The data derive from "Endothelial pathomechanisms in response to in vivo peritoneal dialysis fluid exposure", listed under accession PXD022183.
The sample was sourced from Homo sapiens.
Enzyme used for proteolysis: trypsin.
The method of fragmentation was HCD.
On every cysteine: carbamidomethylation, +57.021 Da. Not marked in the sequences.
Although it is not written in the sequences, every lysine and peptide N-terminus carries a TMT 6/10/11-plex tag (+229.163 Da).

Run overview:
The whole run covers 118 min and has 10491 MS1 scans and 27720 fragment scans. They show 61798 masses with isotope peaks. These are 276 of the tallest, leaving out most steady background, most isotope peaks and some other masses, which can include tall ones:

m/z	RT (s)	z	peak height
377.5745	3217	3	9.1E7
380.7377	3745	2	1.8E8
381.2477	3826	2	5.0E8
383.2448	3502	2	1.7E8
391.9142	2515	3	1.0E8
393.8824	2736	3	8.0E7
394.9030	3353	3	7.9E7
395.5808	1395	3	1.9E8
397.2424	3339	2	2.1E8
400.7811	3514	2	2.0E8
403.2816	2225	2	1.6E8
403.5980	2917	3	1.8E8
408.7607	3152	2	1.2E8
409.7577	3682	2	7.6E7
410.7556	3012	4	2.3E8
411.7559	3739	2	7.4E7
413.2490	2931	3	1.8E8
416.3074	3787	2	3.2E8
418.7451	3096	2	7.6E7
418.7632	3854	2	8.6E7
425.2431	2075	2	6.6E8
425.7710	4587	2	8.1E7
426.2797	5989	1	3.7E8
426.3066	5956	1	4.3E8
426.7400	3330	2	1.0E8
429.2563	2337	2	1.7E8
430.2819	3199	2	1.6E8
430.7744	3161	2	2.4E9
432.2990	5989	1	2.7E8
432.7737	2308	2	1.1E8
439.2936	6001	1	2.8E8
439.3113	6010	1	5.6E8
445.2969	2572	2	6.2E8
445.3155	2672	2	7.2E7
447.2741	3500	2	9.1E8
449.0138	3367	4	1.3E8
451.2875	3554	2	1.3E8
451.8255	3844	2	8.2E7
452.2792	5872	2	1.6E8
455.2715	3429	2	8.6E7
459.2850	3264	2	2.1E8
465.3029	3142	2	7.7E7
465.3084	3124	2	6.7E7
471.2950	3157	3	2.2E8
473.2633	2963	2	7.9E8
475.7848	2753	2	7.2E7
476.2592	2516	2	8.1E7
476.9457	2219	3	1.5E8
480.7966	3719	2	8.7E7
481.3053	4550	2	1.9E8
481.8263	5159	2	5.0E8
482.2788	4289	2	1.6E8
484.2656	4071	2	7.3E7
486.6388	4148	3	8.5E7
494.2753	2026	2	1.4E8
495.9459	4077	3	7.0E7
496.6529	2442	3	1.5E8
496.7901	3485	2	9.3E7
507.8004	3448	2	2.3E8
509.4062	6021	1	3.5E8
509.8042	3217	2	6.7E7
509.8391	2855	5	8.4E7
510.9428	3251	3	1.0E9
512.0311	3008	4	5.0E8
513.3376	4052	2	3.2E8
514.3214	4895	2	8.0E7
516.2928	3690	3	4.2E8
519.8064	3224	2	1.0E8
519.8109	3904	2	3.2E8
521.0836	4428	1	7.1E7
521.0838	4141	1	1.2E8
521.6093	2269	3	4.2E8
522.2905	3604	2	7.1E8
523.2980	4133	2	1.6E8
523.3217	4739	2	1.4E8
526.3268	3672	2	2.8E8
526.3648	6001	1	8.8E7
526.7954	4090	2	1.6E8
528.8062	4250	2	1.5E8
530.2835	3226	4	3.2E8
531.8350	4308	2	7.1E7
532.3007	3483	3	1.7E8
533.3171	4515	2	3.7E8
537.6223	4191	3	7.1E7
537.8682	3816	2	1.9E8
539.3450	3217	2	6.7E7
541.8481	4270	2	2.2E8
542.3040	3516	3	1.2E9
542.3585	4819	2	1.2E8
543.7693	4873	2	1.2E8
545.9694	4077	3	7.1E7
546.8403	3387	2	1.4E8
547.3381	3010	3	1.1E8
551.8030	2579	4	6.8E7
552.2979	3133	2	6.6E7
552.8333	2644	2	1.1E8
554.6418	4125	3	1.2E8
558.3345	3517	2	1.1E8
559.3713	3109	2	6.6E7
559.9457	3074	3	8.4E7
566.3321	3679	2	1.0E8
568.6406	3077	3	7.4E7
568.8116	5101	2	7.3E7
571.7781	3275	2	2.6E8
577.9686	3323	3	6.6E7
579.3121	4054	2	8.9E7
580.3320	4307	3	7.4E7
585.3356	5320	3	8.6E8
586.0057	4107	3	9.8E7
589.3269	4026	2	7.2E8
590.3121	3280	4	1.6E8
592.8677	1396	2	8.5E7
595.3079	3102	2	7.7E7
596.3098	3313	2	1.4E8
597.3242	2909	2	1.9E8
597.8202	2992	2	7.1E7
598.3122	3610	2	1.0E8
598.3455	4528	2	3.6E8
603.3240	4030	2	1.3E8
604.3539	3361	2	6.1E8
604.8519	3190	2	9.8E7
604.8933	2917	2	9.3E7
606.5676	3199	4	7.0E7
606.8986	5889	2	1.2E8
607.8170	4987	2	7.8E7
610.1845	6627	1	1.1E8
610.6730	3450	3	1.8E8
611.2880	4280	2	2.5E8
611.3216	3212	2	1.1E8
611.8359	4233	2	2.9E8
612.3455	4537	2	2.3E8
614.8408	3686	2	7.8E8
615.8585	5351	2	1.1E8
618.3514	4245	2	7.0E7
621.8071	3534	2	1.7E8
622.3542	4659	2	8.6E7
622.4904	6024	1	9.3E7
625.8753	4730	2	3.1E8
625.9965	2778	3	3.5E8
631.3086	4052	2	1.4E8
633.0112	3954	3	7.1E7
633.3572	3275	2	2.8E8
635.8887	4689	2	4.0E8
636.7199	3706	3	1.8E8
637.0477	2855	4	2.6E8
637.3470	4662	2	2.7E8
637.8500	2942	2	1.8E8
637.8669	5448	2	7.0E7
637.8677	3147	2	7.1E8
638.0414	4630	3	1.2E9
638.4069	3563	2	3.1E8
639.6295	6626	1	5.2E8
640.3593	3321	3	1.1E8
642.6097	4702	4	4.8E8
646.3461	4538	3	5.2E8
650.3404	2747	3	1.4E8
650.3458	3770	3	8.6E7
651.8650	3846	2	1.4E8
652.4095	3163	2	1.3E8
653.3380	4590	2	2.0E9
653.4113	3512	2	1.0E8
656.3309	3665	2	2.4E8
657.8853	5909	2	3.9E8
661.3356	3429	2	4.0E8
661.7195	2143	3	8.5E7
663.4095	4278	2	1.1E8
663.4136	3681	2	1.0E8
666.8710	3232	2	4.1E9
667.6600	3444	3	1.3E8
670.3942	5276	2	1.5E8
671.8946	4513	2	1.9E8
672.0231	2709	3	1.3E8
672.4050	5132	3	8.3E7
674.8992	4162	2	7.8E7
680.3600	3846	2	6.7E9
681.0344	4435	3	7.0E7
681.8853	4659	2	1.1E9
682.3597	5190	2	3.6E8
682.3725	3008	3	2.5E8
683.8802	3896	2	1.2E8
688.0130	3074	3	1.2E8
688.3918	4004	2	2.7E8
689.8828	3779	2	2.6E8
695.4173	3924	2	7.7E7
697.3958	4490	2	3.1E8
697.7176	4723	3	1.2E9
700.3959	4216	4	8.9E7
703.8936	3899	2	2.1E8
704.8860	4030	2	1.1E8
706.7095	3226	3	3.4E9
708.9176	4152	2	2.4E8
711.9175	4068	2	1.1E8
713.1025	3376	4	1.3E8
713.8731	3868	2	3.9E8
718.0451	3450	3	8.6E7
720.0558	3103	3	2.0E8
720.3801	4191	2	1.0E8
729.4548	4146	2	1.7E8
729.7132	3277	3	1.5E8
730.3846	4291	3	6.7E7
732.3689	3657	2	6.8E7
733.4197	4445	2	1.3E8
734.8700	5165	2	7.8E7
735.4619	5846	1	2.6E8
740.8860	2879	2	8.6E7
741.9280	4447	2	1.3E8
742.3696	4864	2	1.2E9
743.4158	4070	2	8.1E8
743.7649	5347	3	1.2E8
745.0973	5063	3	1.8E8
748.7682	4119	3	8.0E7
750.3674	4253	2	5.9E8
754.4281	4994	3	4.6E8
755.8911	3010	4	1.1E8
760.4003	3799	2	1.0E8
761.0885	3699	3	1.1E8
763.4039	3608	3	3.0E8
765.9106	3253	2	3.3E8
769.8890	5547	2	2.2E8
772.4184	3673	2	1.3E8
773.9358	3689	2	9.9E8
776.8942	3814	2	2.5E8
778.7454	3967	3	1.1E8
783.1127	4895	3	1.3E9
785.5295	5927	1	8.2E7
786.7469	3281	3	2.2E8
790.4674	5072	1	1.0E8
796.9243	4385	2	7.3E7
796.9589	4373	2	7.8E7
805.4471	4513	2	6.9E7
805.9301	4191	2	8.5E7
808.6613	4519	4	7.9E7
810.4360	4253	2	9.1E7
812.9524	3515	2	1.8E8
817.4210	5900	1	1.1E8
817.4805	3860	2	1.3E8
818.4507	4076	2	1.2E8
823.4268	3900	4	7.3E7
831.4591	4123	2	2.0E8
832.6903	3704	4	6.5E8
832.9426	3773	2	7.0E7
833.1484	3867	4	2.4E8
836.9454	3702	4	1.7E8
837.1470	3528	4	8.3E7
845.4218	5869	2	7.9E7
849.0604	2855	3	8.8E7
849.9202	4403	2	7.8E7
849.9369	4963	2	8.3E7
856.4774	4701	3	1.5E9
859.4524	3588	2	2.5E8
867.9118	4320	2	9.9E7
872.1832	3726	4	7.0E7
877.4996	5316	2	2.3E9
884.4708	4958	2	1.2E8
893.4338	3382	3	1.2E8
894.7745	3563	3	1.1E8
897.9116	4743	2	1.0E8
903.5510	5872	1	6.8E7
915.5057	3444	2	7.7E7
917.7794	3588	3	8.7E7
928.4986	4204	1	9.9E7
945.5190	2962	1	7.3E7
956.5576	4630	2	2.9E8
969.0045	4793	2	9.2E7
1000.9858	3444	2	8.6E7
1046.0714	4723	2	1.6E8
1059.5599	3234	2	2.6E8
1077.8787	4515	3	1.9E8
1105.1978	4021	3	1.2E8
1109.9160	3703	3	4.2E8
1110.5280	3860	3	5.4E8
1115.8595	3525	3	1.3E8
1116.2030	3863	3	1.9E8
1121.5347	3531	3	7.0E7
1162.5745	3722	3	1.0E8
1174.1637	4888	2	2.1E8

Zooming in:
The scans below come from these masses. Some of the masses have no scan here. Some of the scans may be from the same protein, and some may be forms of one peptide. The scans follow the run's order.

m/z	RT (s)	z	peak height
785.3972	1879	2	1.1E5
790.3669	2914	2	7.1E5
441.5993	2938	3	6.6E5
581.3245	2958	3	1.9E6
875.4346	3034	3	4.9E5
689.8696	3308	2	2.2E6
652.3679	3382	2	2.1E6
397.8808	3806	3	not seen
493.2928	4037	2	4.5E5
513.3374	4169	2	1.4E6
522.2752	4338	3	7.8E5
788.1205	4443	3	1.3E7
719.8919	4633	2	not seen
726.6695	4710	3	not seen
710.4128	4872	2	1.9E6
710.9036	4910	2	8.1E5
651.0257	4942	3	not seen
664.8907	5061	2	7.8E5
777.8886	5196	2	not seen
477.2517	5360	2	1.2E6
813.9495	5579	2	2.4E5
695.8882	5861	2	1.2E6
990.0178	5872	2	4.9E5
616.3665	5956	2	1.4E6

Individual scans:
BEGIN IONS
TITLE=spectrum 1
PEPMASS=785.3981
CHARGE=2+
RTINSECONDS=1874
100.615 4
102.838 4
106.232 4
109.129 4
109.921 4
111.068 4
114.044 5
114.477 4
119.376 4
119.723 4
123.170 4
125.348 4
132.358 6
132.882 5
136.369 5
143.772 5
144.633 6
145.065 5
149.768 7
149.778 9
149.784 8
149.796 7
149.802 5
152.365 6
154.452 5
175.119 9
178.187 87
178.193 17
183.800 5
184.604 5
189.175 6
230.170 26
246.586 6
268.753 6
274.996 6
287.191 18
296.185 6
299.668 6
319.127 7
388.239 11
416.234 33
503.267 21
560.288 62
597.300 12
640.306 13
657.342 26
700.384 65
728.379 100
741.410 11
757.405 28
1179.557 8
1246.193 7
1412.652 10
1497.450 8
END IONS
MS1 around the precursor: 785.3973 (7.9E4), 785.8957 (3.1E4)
Hits: not identified

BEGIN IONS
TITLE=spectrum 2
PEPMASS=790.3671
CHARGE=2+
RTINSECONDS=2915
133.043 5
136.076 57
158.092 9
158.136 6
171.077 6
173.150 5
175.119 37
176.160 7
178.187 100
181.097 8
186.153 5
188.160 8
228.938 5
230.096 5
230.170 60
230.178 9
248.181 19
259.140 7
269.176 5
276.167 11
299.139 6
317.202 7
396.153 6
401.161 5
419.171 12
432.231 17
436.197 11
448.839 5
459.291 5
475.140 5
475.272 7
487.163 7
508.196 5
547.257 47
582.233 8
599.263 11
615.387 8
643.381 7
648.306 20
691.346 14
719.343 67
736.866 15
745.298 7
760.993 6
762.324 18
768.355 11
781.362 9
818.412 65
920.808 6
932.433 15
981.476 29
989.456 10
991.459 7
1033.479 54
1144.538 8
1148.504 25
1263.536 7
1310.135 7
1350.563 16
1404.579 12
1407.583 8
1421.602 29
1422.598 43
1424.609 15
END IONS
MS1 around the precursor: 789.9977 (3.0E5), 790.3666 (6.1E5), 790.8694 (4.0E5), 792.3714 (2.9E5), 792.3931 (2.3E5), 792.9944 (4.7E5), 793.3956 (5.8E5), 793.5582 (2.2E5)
Hits:
1. AEDTATYYCTR [98%]
Annotation: 133.043 -> Imm-C(cam) | 136.076 -> Imm-Y | 158.092 -> y_1-NH3 | 175.119 -> y_1 | 230.170 -> whole tag | 259.140 -> y_2-NH3 | 276.167 -> y_2 | 419.171 -> y_3-NH3 | 436.197 -> y_3 | 487.163 -> internal YYC | 582.233 -> y_4-NH3 | 599.263 -> y_4 | 745.298 -> y_5-NH3 | 762.324 -> y_5 | 781.362 -> precursor-H2O++ | 818.412 -> b_6 | 981.476 -> b_7 | 1144.538 -> b_8

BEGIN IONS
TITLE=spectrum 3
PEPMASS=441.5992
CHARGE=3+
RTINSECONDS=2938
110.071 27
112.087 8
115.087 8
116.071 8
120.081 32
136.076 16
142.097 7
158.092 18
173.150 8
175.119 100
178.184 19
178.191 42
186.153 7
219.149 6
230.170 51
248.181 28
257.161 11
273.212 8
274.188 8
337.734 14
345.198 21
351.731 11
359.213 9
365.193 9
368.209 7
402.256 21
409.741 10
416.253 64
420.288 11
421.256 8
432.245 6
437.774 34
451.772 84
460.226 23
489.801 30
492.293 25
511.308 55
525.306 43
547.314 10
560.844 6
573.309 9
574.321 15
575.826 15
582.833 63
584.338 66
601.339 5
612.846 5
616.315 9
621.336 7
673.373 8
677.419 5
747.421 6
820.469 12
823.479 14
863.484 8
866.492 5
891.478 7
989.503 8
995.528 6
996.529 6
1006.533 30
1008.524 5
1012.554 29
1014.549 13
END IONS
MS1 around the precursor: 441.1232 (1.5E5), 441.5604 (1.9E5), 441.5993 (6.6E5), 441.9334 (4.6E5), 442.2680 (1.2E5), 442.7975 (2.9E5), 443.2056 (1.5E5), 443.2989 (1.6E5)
Hits:
1. DKEAFVR [99%]
Annotation: 112.087 -> Imm-R-NH3 | 120.081 -> Imm-F | 158.092 -> y_1-NH3 | 175.119 -> y_1 | 230.170 -> whole tag | 257.161 -> y_2-NH3 | 274.188 -> y_2 | 345.198 -> b_1 | 351.731 -> b_2++ | 416.253 -> b_3++ | 421.256 -> y_3 | 451.772 -> b_4++ | 489.801 -> y_6++ | 492.293 -> y_4 | 525.306 -> b_5++ | 621.336 -> y_5

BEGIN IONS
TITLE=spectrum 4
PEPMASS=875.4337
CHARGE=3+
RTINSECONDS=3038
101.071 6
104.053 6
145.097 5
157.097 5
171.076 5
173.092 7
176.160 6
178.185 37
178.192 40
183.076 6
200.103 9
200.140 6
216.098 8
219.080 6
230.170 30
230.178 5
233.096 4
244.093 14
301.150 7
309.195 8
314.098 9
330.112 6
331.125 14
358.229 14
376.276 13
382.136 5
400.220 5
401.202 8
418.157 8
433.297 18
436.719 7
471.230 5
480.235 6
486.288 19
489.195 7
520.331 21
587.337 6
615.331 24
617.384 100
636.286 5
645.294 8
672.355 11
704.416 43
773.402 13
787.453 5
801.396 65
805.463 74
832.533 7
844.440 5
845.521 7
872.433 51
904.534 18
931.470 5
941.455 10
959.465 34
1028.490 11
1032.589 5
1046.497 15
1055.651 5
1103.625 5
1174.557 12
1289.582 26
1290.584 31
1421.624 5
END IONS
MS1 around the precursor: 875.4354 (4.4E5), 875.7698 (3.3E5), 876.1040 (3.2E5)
Hits:
1. QQEGEASSQDMTAQVTSPSGK [99%]
Annotation: 101.071 -> Imm-Q | 104.053 -> Imm-M | 145.097 -> internal TA-CO | 173.092 -> internal TA | 200.103 -> internal AQ | 216.098 -> internal SQ | 230.170 -> whole tag | 233.096 -> internal MT | 244.093 -> internal QD | 301.150 -> internal TAQ | 309.195 -> y_4++ | 331.125 -> internal SQD | 358.229 -> b_1 | 376.276 -> y_1 | 400.220 -> internal TAQV | 418.157 -> internal SSQD | 433.297 -> y_2 | 486.288 -> b_2 | 520.331 -> y_3 | 587.337 -> a_3 | 615.331 -> b_3 | 617.384 -> y_4 | 672.355 -> b_4 | 704.416 -> y_5 | 773.402 -> a_5 | 787.453 -> y_6-H2O | 801.396 -> b_5 | 805.463 -> y_6 | 844.440 -> a_6 | 872.433 -> b_6 | 904.534 -> y_7 | 931.470 -> a_7 | 941.455 -> b_7-H2O | 959.465 -> b_7 | 1028.490 -> b_8-H2O | 1032.589 -> y_8 | 1046.497 -> b_8 | 1103.625 -> y_9 | 1174.557 -> b_9 | 1289.582 -> b_10 | 1290.584 -> b_10 13C

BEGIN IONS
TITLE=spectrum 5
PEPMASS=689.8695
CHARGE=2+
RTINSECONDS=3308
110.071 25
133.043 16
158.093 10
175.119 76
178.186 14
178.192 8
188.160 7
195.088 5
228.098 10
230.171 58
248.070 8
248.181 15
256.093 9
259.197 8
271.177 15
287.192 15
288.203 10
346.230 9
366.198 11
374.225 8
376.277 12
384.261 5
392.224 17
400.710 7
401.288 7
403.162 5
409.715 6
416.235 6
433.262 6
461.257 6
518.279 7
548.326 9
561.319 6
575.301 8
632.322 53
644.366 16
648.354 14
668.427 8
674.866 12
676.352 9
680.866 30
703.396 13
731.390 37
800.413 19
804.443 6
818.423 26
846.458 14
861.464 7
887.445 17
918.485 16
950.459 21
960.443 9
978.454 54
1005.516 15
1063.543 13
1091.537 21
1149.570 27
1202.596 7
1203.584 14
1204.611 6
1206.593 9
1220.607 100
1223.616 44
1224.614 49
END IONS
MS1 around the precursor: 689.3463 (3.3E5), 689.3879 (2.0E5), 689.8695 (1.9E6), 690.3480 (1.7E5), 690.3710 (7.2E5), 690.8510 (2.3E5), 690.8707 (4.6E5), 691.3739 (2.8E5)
Hits:
1. GSSGGGVSCIIR [99%]
Annotation: 133.043 -> Imm-C(cam) | 158.093 -> y_1-NH3 | 175.119 -> y_1 | 230.171 -> whole tag | 248.070 -> internal SC | 259.197 -> a_1 | 271.177 -> y_2-NH3 | 287.192 -> b_1 | 288.203 -> y_2 | 346.230 -> a_2 | 374.225 -> b_2 | 384.261 -> y_3-NH3 | 401.288 -> y_3 | 433.262 -> a_3 | 461.257 -> b_3 | 518.279 -> b_4 | 561.319 -> y_4 | 575.301 -> b_5 | 632.322 -> b_6 | 648.354 -> y_5 | 680.866 -> precursor-H2O++ | 703.396 -> a_7 | 731.390 -> b_7 | 800.413 -> b_8-H2O | 804.443 -> y_7 | 818.423 -> b_8 | 861.464 -> y_8 | 918.485 -> y_9 | 950.459 -> a_9 | 960.443 -> b_9-H2O | 978.454 -> b_9 | 1005.516 -> y_10 | 1063.543 -> a_10 | 1091.537 -> b_10

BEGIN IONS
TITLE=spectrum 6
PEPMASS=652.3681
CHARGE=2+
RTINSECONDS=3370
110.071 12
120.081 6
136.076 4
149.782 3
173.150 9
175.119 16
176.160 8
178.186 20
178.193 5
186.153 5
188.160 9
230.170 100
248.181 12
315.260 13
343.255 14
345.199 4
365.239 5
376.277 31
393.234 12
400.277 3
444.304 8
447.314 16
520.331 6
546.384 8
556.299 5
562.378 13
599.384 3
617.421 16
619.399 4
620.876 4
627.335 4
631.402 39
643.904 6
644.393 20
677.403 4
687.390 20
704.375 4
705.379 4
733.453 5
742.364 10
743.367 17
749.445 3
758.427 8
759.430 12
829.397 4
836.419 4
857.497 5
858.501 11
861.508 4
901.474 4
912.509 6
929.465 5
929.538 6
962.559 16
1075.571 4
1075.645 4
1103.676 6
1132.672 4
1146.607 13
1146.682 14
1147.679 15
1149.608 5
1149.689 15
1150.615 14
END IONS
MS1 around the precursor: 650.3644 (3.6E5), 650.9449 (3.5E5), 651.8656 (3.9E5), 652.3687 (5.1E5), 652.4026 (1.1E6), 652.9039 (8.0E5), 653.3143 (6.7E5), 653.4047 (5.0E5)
Hits:
1. YYADSVK [90%]
Annotation: 136.076 -> Imm-Y | 230.170 -> whole tag | 365.239 -> a_1 | 376.277 -> y_1 | 393.234 -> b_1 | 556.299 -> b_2 | 562.378 -> y_3 | 627.335 -> b_3 | 677.403 -> y_4 | 742.364 -> b_4 | 829.397 -> b_5
Likely also present: LTQDAVAK (2+, m/z 652.40): 444.304 -> b_2 | 447.314 -> y_2 | 546.384 -> y_3 | 617.421 -> y_4 | 687.390 -> b_4 | 758.427 -> b_5 | 857.497 -> b_6

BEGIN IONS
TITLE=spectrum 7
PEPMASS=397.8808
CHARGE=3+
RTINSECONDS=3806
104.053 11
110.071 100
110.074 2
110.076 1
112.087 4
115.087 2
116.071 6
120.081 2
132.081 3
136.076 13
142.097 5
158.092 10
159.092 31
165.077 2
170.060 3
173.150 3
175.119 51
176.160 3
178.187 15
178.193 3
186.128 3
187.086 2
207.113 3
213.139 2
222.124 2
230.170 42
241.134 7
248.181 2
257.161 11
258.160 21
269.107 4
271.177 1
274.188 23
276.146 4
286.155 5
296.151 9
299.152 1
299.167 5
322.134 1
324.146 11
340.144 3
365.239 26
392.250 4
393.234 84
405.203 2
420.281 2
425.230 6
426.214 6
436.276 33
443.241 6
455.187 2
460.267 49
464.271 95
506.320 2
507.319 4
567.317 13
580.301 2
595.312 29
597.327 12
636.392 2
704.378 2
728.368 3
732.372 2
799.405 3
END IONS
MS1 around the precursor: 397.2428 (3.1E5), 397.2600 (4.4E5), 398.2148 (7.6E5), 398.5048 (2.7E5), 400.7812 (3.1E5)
Hits:
1. YAMHWVR [99%]
Annotation: 104.053 -> Imm-M | 110.071 -> Imm-H | 112.087 -> Imm-R-NH3 | 136.076 -> Imm-Y | 158.092 -> y_1-NH3 | 159.092 -> Imm-W | 175.119 -> y_1 | 222.124 -> y_3-NH3++ | 230.170 -> whole tag | 257.161 -> y_2-NH3 | 258.160 -> internal WV-CO | 269.107 -> internal MH | 274.188 -> y_2 | 286.155 -> internal WV | 296.151 -> internal HW-CO | 299.167 -> y_4++ | 324.146 -> internal HW | 340.144 -> internal AMH | 365.239 -> a_1 | 393.234 -> b_1 | 436.276 -> a_2 | 443.241 -> y_3-NH3 | 455.187 -> internal MHW | 460.267 -> y_3 | 464.271 -> b_2 | 567.317 -> a_3 | 580.301 -> y_4-NH3 | 595.312 -> b_3 | 597.327 -> y_4 | 704.378 -> a_4 | 728.368 -> y_5 | 732.372 -> b_4 | 799.405 -> y_6

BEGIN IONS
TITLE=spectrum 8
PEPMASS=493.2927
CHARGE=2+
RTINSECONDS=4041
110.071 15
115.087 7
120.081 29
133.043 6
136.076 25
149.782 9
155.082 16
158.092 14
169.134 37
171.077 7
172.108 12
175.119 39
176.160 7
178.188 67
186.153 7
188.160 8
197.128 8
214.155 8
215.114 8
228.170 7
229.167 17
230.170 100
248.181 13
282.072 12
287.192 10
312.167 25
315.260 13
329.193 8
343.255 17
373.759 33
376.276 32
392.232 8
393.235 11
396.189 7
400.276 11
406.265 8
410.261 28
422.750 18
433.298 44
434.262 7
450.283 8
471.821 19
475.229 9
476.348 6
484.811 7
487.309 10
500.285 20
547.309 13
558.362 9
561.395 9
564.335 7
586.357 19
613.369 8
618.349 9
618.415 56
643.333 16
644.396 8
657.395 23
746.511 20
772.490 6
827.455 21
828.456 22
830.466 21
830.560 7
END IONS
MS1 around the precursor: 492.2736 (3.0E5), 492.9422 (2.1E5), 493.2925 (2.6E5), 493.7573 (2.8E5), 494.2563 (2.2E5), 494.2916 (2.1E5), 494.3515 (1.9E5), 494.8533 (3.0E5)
Hits:
1. LGWAPGR [90%]
Annotation: 158.092 -> y_1-NH3 | 175.119 -> y_1 | 215.114 -> y_2-NH3 | 230.170 -> whole tag | 312.167 -> y_3-NH3 | 315.260 -> a_1 | 329.193 -> y_3 | 343.255 -> b_1 | 400.276 -> b_2 | 558.362 -> a_3 | 586.357 -> b_3 | 643.333 -> y_6 | 657.395 -> b_4

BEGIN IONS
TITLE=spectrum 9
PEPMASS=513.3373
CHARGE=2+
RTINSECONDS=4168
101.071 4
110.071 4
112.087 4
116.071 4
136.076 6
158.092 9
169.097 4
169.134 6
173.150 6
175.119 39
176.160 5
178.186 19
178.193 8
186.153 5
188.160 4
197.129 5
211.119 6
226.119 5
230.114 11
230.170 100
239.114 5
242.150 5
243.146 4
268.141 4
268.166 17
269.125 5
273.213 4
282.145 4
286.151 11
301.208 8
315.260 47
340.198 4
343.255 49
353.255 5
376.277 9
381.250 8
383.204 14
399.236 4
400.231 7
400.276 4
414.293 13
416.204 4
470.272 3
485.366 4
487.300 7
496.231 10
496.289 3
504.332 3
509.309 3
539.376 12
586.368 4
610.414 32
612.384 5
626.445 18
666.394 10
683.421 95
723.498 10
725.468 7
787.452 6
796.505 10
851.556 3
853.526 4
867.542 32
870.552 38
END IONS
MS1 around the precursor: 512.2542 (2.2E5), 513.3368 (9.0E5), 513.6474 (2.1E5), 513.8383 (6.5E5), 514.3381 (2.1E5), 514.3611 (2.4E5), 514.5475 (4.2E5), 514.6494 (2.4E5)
Hits:
1. IPVALQR [99%]
Annotation: 101.071 -> Imm-Q | 112.087 -> Imm-R-NH3 | 158.092 -> y_1-NH3 | 169.134 -> internal PV-CO | 175.119 -> y_1 | 197.129 -> internal PV | 230.170 -> whole tag | 242.150 -> internal LQ | 268.166 -> internal PVA | 286.151 -> y_2-NH3 | 315.260 -> a_1 | 343.255 -> b_1 | 381.250 -> internal PVAL | 399.236 -> y_3-NH3 | 470.272 -> y_4-NH3 | 487.300 -> y_4 | 504.332 -> precursor-H2O++ | 509.309 -> internal PVALQ | 539.376 -> b_3 | 586.368 -> y_5 | 610.414 -> b_4 | 666.394 -> y_6-NH3 | 683.421 -> y_6 | 723.498 -> b_5 | 851.556 -> b_6

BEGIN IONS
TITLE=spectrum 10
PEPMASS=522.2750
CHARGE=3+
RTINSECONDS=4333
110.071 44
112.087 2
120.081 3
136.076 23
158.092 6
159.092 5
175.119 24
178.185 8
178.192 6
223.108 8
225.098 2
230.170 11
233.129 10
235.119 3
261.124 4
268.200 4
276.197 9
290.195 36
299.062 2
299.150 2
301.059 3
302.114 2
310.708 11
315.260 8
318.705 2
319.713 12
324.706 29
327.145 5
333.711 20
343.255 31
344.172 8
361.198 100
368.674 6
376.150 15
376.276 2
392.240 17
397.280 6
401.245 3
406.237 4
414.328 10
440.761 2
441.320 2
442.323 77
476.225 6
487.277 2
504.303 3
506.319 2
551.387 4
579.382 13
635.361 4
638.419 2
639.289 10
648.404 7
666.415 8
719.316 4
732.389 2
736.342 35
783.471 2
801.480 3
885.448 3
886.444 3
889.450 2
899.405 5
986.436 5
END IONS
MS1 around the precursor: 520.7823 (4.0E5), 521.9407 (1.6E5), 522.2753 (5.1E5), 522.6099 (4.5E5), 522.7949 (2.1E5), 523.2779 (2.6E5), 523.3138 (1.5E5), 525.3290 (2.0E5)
Hits:
1. LVHSYPYDWR [99%]
Annotation: 110.071 -> Imm-H | 112.087 -> Imm-R-NH3 | 136.076 -> Imm-Y | 158.092 -> y_1-NH3 | 159.092 -> Imm-W | 175.119 -> y_1 | 225.098 -> internal HS | 230.170 -> whole tag | 233.129 -> internal YP-CO | 261.124 -> internal YP | 290.195 -> b_3++ | 302.114 -> internal DW | 315.260 -> a_1 | 324.706 -> b_4-H2O++ | 333.711 -> b_4++ | 343.255 -> b_1 | 344.172 -> y_2-NH3 | 361.198 -> y_2 | 368.674 -> y_5++ | 376.150 -> internal PYD | 406.237 -> b_5-H2O++ | 414.328 -> a_2 | 442.323 -> b_2 | 476.225 -> y_3 | 551.387 -> a_3 | 579.382 -> b_3 | 638.419 -> a_4 | 639.289 -> y_4 | 648.404 -> b_4-H2O | 666.415 -> b_4 | 719.316 -> y_5-NH3 | 736.342 -> y_5 | 899.405 -> y_6 | 986.436 -> y_7

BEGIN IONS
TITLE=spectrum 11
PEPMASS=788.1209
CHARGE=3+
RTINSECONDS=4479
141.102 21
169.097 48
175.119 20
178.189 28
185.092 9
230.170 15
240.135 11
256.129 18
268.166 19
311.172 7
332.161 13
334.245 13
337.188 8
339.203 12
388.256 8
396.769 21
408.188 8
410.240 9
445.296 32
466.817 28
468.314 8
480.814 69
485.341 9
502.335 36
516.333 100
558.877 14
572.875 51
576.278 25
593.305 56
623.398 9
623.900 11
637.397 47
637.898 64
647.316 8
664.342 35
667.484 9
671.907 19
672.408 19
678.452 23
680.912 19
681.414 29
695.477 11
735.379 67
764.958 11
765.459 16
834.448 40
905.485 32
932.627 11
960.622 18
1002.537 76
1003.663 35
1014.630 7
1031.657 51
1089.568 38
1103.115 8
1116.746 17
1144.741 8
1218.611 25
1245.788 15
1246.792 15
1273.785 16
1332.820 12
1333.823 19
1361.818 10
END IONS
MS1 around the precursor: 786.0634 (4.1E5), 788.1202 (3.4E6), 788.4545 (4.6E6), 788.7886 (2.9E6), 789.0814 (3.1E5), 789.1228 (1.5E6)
Hits:
1. VRPLPPAAIESPAVAAPAYSR [99%]
Annotation: 141.102 -> internal PA-CO | 169.097 -> internal PA | 175.119 -> y_1 | 185.092 -> internal SP | 230.170 -> whole tag | 240.135 -> internal PAA | 256.129 -> internal SPA | 268.166 -> internal PAV | 311.172 -> internal AAPA | 332.161 -> internal PAY | 337.188 -> internal PPAA | 339.203 -> internal PAVA | 388.256 -> b_5-NH3++ | 396.769 -> b_5++ | 408.188 -> y_3-NH3 | 410.240 -> internal PAVAA | 445.296 -> b_6++ | 468.314 -> b_2-NH3 | 480.814 -> b_7++ | 485.341 -> b_2 | 516.333 -> b_8++ | 572.875 -> b_9++ | 576.278 -> y_5-NH3 | 593.305 -> y_5 | 637.397 -> b_10++ | 637.898 -> b_10++ 13C | 647.316 -> y_6-NH3 | 664.342 -> y_6 | 667.484 -> a_4 | 671.907 -> b_11-H2O++ | 672.408 -> b_11-H2O++ 13C | 678.452 -> b_4-NH3 | 680.912 -> b_11++ | 681.414 -> b_11++ 13C | 695.477 -> b_4 | 735.379 -> y_7 | 764.958 -> b_13++ | 765.459 -> b_13++ 13C | 834.448 -> y_8 | 905.485 -> y_9 | 932.627 -> a_7 | 960.622 -> b_7 | 1002.537 -> y_10 | 1003.663 -> a_8 | 1014.630 -> b_8-NH3 | 1031.657 -> b_8 | 1089.568 -> y_11 | 1116.746 -> a_9 | 1144.741 -> b_9 | 1218.611 -> y_12 | 1245.788 -> a_10 | 1246.792 -> a_10 13C | 1273.785 -> b_10

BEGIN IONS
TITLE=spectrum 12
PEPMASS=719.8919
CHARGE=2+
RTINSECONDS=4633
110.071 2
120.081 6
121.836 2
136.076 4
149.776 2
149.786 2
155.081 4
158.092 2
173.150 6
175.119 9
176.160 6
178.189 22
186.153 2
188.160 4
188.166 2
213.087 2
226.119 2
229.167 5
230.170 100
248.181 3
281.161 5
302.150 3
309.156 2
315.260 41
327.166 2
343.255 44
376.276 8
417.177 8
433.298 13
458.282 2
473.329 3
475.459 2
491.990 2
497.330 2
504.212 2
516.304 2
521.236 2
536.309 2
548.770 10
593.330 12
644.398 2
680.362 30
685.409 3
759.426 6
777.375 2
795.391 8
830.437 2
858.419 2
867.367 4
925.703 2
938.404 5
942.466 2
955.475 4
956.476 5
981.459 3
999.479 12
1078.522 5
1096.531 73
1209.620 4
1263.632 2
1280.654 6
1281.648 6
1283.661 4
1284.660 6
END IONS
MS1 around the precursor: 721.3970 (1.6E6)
Hits:
1. LPGFDSCGK [99%]
Annotation: 120.081 -> Imm-F | 155.081 -> internal PG | 230.170 -> whole tag | 302.150 -> internal PGF | 315.260 -> a_1 | 343.255 -> b_1 | 376.276 -> y_1 | 417.177 -> internal PGFD | 433.298 -> y_2 | 497.330 -> b_3 | 504.212 -> internal PGFDS | 548.770 -> y_8++ | 593.330 -> y_3 | 644.398 -> b_4 | 680.362 -> y_4 | 759.426 -> b_5 | 777.375 -> y_5-H2O | 795.391 -> y_5 | 942.466 -> y_6 | 981.459 -> y_7-H2O | 999.479 -> y_7 | 1078.522 -> y_8-H2O | 1096.531 -> y_8

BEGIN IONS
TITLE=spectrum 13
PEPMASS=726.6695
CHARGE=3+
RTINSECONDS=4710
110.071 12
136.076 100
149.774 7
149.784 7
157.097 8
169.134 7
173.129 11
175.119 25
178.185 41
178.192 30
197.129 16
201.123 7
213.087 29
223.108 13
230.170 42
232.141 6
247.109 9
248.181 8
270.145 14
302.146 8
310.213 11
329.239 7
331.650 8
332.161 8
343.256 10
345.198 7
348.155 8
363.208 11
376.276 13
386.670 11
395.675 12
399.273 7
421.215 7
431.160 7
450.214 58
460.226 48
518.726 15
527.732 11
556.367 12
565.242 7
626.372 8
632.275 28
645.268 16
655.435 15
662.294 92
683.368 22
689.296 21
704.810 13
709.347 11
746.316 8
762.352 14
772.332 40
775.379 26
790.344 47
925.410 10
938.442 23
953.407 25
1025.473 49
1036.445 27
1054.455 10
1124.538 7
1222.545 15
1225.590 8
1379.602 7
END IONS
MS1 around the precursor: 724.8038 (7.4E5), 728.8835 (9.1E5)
Hits:
1. DN(+0.98)GDGTYTVSYLPDMSGR [99%]
Annotation: 136.076 -> Imm-Y | 173.129 -> internal TV-CO | 175.119 -> y_1 | 201.123 -> internal TV | 213.087 -> internal PD | 230.170 -> whole tag | 232.141 -> y_2 | 302.146 -> y_3-NH3 | 331.650 -> y_6++ | 345.198 -> b_1 | 431.160 -> internal PDMS | 450.214 -> y_4 | 460.226 -> b_2 | 565.242 -> y_5 | 632.275 -> b_4 | 645.268 -> y_6-NH3 | 662.294 -> y_6 | 689.296 -> b_5 | 762.352 -> a_6 | 772.332 -> b_6-H2O | 775.379 -> y_7 | 790.344 -> b_6 | 925.410 -> a_7 | 938.442 -> y_8 | 953.407 -> b_7 | 1025.473 -> y_9 | 1036.445 -> b_8-H2O | 1054.455 -> b_8 | 1124.538 -> y_10 | 1222.545 -> b_10-H2O | 1225.590 -> y_11

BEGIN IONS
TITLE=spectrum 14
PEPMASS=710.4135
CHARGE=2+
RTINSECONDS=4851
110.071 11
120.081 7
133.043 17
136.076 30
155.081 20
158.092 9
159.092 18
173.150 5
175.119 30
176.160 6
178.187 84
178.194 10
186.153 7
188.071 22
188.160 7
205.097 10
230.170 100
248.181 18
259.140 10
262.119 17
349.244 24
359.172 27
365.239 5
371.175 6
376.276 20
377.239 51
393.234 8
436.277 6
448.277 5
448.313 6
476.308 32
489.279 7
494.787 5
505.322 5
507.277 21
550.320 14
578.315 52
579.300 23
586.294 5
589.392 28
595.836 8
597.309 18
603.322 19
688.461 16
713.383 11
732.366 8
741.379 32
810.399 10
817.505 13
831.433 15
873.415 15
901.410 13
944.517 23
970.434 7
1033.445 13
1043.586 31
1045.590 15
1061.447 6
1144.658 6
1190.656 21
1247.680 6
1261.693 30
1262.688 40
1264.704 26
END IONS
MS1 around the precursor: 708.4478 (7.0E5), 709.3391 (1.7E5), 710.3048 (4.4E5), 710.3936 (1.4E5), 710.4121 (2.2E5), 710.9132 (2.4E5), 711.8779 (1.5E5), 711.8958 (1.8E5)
Hits:
1. FVLVENGGVTR [99%]
Annotation: 120.081 -> Imm-F | 158.092 -> y_1-NH3 | 175.119 -> y_1 | 230.170 -> whole tag | 259.140 -> y_2-NH3 | 349.244 -> a_1 | 377.239 -> b_1 | 448.313 -> a_2 | 476.308 -> b_2 | 489.279 -> y_5 | 586.294 -> y_6-NH3 | 589.392 -> b_3 | 603.322 -> y_6 | 688.461 -> b_4 | 732.366 -> y_7 | 817.505 -> b_5 | 831.433 -> y_8 | 944.517 -> y_9 | 1043.586 -> y_10 | 1045.590 -> b_8 | 1144.658 -> b_9

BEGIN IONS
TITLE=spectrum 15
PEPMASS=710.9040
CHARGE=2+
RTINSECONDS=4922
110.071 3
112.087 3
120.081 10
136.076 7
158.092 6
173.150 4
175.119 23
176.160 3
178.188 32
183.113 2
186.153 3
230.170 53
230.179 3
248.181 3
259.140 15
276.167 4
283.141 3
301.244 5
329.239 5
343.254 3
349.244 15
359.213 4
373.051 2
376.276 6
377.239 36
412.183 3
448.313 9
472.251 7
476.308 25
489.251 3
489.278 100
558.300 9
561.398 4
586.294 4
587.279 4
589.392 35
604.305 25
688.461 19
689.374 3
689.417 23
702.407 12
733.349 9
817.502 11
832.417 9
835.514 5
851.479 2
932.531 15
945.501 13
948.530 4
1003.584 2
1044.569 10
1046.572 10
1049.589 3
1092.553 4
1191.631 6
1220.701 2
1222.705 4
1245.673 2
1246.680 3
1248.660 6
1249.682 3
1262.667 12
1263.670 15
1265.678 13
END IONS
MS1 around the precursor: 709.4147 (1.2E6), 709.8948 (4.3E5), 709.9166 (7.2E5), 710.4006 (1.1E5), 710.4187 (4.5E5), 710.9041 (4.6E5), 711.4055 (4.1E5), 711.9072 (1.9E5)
Compared with scan 14, the neutral mass is about 0.98 Da heavier. Shared peaks include that scan's b_1, b_2, b_3, b_4, b_5, y_1 and y_5. Moved by the same mass: that scan's b_8 to 1046.572, y_6 to 604.305, y_7 to 733.349, y_8 to 832.417, y_9 to 945.501.
Hits:
1. FVLVEN(+0.98)GGVTR [99%]
Annotation: 112.087 -> Imm-R-NH3 | 120.081 -> Imm-F | 158.092 -> y_1-NH3 | 175.119 -> y_1 | 230.170 -> whole tag | 259.140 -> y_2-NH3 | 276.167 -> y_2 | 349.244 -> a_1 | 377.239 -> b_1 | 448.313 -> a_2 | 472.251 -> y_5-NH3 | 476.308 -> b_2 | 489.278 -> y_5 | 561.398 -> a_3 | 586.294 -> y_6-H2O | 587.279 -> y_6-NH3 | 589.392 -> b_3 | 604.305 -> y_6 | 688.461 -> b_4 | 733.349 -> y_7 | 817.502 -> b_5 | 832.417 -> y_8 | 932.531 -> b_6 | 945.501 -> y_9 | 1044.569 -> y_10 | 1046.572 -> b_8 | 1246.680 -> b_10

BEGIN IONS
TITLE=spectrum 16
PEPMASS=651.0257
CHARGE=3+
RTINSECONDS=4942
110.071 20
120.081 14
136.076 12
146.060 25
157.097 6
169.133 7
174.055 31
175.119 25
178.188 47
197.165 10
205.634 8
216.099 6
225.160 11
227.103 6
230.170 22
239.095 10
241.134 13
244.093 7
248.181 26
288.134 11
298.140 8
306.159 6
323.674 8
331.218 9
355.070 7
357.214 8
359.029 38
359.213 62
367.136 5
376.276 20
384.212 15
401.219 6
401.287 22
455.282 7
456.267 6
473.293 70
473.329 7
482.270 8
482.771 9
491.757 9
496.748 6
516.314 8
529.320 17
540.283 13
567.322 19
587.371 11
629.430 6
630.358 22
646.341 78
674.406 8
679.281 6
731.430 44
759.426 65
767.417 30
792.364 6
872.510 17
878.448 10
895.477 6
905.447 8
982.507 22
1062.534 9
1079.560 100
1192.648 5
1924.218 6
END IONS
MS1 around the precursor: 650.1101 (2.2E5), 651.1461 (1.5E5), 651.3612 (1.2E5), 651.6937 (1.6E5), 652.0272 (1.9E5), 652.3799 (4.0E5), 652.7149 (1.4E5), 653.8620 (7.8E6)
Hits:
1. EPW(+3.99)LLPSQHNDIIR [90%]
Annotation: 110.071 -> Imm-H | 175.119 -> y_1 | 216.099 -> internal SQ | 230.170 -> whole tag | 288.134 -> internal PW(+3.99) | 331.218 -> a_1 | 359.213 -> b_1 | 367.136 -> internal HND | 384.212 -> y_6++ | 401.219 -> internal PW(+3.99)L | 401.287 -> y_3 | 456.267 -> b_2 | 491.757 -> y_8++ | 516.314 -> y_4 | 540.283 -> y_9++ | 630.358 -> y_5 | 646.341 -> b_3 | 679.281 -> internal PSQHND | 731.430 -> a_4 | 759.426 -> b_4 | 767.417 -> y_6 | 872.510 -> b_5 | 878.448 -> y_7-NH3 | 895.477 -> y_7 | 982.507 -> y_8 | 1062.534 -> y_9-NH3 | 1079.560 -> y_9 | 1192.648 -> y_10

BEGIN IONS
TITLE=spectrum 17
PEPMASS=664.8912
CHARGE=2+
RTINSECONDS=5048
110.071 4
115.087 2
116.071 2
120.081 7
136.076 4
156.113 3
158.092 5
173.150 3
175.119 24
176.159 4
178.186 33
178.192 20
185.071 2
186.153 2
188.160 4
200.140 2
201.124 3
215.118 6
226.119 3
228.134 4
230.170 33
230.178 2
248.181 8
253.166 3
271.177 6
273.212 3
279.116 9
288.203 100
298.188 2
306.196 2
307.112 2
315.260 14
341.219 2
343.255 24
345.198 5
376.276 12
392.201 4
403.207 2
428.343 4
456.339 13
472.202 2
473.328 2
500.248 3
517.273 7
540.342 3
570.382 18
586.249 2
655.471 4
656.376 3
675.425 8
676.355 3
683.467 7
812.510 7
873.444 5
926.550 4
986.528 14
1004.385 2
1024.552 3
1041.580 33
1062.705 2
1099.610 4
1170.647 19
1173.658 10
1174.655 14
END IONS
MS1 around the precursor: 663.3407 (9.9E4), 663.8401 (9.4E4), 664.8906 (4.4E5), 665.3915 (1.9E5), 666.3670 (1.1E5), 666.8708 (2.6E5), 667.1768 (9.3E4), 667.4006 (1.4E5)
Hits:
1. LINLEGGDIR [99%]
Annotation: 158.092 -> y_1-NH3 | 175.119 -> y_1 | 200.140 -> internal IN-CO | 228.134 -> internal IN | 230.170 -> whole tag | 271.177 -> y_2-NH3 | 288.203 -> y_2 | 315.260 -> a_1 | 341.219 -> internal INL | 343.255 -> b_1 | 428.343 -> a_2 | 456.339 -> b_2 | 500.248 -> y_5-NH3 | 517.273 -> y_5 | 570.382 -> b_3 | 655.471 -> a_4 | 656.376 -> precursor-NH3++ | 683.467 -> b_4 | 812.510 -> b_5 | 873.444 -> y_8 | 926.550 -> b_7 | 986.528 -> y_9 | 1024.552 -> b_8-NH3 | 1041.580 -> b_8

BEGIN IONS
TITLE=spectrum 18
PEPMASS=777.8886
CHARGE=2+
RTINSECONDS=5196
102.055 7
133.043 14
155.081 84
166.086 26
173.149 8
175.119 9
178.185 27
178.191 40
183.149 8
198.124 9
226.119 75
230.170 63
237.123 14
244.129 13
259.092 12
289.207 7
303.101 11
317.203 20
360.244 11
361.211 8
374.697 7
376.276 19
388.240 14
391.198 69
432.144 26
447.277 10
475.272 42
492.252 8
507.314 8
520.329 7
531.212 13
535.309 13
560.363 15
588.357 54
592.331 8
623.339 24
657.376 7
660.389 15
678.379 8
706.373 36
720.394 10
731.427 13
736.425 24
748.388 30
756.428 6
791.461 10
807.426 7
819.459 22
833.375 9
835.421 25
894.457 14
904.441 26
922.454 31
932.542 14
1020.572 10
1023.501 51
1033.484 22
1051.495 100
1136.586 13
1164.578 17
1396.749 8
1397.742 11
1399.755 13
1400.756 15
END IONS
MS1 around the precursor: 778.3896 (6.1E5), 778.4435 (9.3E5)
Hits:
1. SGTICSSELPGAF [99%]
Annotation: 102.055 -> Imm-E | 133.043 -> Imm-C(cam) | 166.086 -> y_1 | 226.119 -> internal PGA | 230.170 -> whole tag | 237.123 -> y_2 | 289.207 -> a_1 | 317.203 -> b_1 | 391.198 -> y_4 | 447.277 -> a_3 | 475.272 -> b_3 | 560.363 -> a_4 | 588.357 -> b_4 | 720.394 -> a_5 | 748.388 -> b_5 | 807.426 -> a_6 | 835.421 -> b_6 | 894.457 -> a_7 | 904.441 -> b_7-H2O | 922.454 -> b_7 | 1023.501 -> a_8 | 1033.484 -> b_8-H2O | 1051.495 -> b_8 | 1136.586 -> a_9 | 1164.578 -> b_9

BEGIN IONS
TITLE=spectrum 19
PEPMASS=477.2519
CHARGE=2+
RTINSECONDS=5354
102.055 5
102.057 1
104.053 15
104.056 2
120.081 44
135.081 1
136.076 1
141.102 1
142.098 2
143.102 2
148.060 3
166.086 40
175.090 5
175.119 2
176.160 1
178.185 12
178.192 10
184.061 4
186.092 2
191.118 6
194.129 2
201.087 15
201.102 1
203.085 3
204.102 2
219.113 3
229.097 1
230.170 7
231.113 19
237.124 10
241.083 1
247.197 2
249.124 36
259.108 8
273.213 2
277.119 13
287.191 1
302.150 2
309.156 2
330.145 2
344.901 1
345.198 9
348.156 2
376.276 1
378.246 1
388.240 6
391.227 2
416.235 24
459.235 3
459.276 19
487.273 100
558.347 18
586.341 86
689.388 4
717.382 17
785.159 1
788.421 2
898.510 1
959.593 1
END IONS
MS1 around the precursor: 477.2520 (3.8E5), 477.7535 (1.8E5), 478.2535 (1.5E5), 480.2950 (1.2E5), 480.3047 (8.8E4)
Hits:
1. DAAVMAF [98%]
Annotation: 104.053 -> Imm-M | 120.081 -> Imm-F | 166.086 -> y_1 | 175.090 -> internal MA-CO | 203.085 -> internal MA | 219.113 -> y_2-H2O | 230.170 -> whole tag | 237.124 -> y_2 | 345.198 -> b_1 | 388.240 -> a_2 | 416.235 -> b_2 | 459.276 -> a_3 | 487.273 -> b_3 | 558.347 -> a_4 | 586.341 -> b_4 | 689.388 -> a_5 | 717.382 -> b_5 | 788.421 -> b_6

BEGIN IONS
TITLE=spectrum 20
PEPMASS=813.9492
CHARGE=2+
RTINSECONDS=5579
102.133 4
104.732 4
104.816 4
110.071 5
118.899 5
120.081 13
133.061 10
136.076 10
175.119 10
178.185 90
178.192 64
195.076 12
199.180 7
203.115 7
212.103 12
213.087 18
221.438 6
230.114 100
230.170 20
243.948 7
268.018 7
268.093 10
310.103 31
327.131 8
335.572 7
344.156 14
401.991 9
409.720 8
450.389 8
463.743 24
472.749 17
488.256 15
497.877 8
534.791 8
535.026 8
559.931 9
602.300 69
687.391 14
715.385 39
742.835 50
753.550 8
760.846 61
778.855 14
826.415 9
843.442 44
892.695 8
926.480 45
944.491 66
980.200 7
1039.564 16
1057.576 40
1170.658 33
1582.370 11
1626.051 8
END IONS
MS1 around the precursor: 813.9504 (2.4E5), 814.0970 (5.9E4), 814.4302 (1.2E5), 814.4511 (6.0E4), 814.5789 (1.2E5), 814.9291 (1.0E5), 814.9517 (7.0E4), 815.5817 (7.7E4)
Hits:
1. EENIQTLLINPN [99%]
Annotation: 133.061 -> y_1 | 212.103 -> y_2-H2O | 213.087 -> y_2-NH3 | 230.114 -> y_2 | 230.170 -> whole tag | 327.131 -> y_3-NH3 | 344.156 -> y_3 | 488.256 -> b_2 | 602.300 -> b_3 | 687.391 -> a_4 | 715.385 -> b_4 | 826.415 -> b_5-NH3 | 843.442 -> b_5 | 926.480 -> b_6-H2O | 944.491 -> b_6 | 1039.564 -> b_7-H2O | 1057.576 -> b_7 | 1170.658 -> b_8

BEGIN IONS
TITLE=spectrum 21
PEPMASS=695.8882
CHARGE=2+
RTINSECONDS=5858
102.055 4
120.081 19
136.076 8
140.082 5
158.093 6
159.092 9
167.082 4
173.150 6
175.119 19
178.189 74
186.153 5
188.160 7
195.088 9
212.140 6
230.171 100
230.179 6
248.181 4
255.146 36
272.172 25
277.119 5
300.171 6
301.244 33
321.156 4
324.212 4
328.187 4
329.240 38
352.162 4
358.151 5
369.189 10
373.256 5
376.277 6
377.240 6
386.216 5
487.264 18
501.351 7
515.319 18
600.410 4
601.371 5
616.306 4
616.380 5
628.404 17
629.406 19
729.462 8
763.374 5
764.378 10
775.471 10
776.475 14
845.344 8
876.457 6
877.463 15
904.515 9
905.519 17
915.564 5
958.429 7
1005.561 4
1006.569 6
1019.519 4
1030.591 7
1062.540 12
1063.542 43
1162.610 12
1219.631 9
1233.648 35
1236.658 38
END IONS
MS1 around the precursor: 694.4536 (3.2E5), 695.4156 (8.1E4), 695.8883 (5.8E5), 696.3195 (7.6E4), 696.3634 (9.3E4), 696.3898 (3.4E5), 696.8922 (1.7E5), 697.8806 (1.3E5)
Hits:
1. VWLFETNPR [99%]
Annotation: 102.055 -> Imm-E | 120.081 -> Imm-F | 158.093 -> y_1-NH3 | 159.092 -> Imm-W | 175.119 -> y_1 | 230.171 -> whole tag | 255.146 -> y_2-NH3 | 272.172 -> y_2 | 301.244 -> a_1 | 329.240 -> b_1 | 369.189 -> y_3-NH3 | 386.216 -> y_3 | 487.264 -> y_4 | 515.319 -> b_2 | 600.410 -> a_3 | 616.306 -> y_5 | 628.404 -> b_3 | 763.374 -> y_6 | 775.471 -> b_4 | 876.457 -> y_7 | 904.515 -> b_5 | 1005.561 -> b_6 | 1062.540 -> y_8

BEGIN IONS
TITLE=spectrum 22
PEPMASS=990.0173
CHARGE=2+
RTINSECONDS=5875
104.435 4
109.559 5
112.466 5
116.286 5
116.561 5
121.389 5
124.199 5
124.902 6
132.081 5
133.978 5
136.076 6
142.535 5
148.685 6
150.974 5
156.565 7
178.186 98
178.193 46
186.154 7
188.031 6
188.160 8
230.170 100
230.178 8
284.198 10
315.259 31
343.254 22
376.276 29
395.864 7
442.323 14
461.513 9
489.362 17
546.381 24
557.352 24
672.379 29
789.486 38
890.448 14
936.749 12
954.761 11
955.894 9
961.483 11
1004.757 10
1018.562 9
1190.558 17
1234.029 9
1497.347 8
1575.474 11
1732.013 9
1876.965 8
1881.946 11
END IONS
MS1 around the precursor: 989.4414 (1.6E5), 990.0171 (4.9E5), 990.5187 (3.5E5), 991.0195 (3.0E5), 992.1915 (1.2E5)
Hits:
1. IVDDW(+31.99)ANDGWGLK [90%]
Annotation: 230.170 -> whole tag | 315.259 -> a_1 | 343.254 -> b_1 | 376.276 -> y_1 | 442.323 -> b_2 | 489.362 -> y_2 | 546.381 -> y_3 | 557.352 -> b_3 | 672.379 -> b_4 | 789.486 -> y_5 | 890.448 -> b_5 | 961.483 -> b_6 | 1018.562 -> y_7 | 1190.558 -> b_8

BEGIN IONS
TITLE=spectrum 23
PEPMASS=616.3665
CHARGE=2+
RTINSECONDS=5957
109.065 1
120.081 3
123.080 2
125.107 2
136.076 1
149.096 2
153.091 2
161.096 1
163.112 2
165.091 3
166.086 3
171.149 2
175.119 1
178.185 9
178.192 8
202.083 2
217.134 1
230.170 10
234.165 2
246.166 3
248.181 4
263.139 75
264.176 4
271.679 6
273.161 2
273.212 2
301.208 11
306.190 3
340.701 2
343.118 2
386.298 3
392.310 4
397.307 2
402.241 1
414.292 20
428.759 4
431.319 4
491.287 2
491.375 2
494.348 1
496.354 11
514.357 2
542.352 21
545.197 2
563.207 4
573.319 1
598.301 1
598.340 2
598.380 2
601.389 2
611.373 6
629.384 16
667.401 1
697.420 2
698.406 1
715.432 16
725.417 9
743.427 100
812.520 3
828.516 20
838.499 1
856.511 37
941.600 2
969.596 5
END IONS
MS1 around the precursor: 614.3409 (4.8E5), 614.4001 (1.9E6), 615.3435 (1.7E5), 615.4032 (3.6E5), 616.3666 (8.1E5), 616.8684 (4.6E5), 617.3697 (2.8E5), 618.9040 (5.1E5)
Hits:
1. ALQSNIIPF [99%]
Annotation: 120.081 -> Imm-F | 166.086 -> y_1 | 202.083 -> internal SN | 230.170 -> whole tag | 263.139 -> y_2 | 273.212 -> a_1 | 301.208 -> b_1 | 386.298 -> a_2 | 414.292 -> b_2 | 514.357 -> a_3 | 542.352 -> b_3 | 601.389 -> a_4 | 611.373 -> b_4-H2O | 629.384 -> b_4 | 715.432 -> a_5 | 725.417 -> b_5-H2O | 743.427 -> b_5 | 828.516 -> a_6 | 838.499 -> b_6-H2O | 856.511 -> b_6 | 941.600 -> a_7 | 969.596 -> b_7

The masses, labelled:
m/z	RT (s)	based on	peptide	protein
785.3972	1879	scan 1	unknown	-
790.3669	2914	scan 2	AEDTATYYCTR	-
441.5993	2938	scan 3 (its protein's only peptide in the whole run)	DKEAFVR	ME3 (rests on one peptide)
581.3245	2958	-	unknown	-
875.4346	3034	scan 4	QQEGEASSQDMTAQVTSPSGK	FLNC
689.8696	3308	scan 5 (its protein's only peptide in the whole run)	GSSGGGVSCIIR	BTN3A3 (rests on one peptide)
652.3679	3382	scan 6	YYADSVK	IGHV3-64D (or a close relative)
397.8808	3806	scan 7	YAMHWVR	IGHV3-64D (or a close relative)
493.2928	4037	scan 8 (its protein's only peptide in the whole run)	LGWAPGR	EXOC3L2 (rests on one peptide)
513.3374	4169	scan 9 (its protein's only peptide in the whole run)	IPVALQR	DDX28 (rests on one peptide)
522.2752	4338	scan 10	LVHSYPYDWR	IARS2
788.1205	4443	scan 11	VRPLPPAAIESPAVAAPAYSR	HSPB1
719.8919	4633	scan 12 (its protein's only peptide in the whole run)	LPGFDSCGK	HABP2 (rests on one peptide)
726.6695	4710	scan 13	DN(+0.98)GDGTYTVSYLPDMSGR	FLNC
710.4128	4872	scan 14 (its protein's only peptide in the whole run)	FVLVENGGVTR	STBD1 (rests on one peptide)
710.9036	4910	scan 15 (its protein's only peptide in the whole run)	FVLVEN(+0.98)GGVTR	STBD1 (rests on one peptide)
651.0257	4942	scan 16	EPW(+3.99)LLPSQHNDIIR	GANAB
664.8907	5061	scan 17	LINLEGGDIR	IARS2
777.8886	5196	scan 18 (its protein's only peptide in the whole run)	SGTICSSELPGAF	CAPNS1 (rests on one peptide)
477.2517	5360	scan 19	DAAVMAF	KPNB1
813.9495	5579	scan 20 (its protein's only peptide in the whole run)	EENIQTLLINPN	CAD (rests on one peptide)
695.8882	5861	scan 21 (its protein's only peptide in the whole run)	VWLFETNPR	LPCAT3 (rests on one peptide)
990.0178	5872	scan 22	IVDDW(+31.99)ANDGWGLK	CANX
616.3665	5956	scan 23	ALQSNIIPF	KPNB1

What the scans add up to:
- Scans 4 and 13: 2 peptides of Filamin-C (FLNC, Q14315). These scans cover residues 1592-1609 and 2240-2260 of its 2725 residues.
- Scans 6 and 7: 2 peptides of Immunoglobulin heavy variable 3-64D (IGHV3-64D, A0A0J9YX35). These scans cover residues 51-57 and 78-84 of its 117 residues. Each could also come from a close relative.
- Scans 10 and 17: 2 peptides of Isoleucine--tRNA ligase, mitochondrial (IARS2, Q9NSE4). These scans cover residues 459-468 and 961-970 of its 1012 residues.
- Scans 19 and 23: 2 peptides of Importin subunit beta-1 (KPNB1, Q14974). These scans cover residues 384-390 and 680-688 of its 876 residues.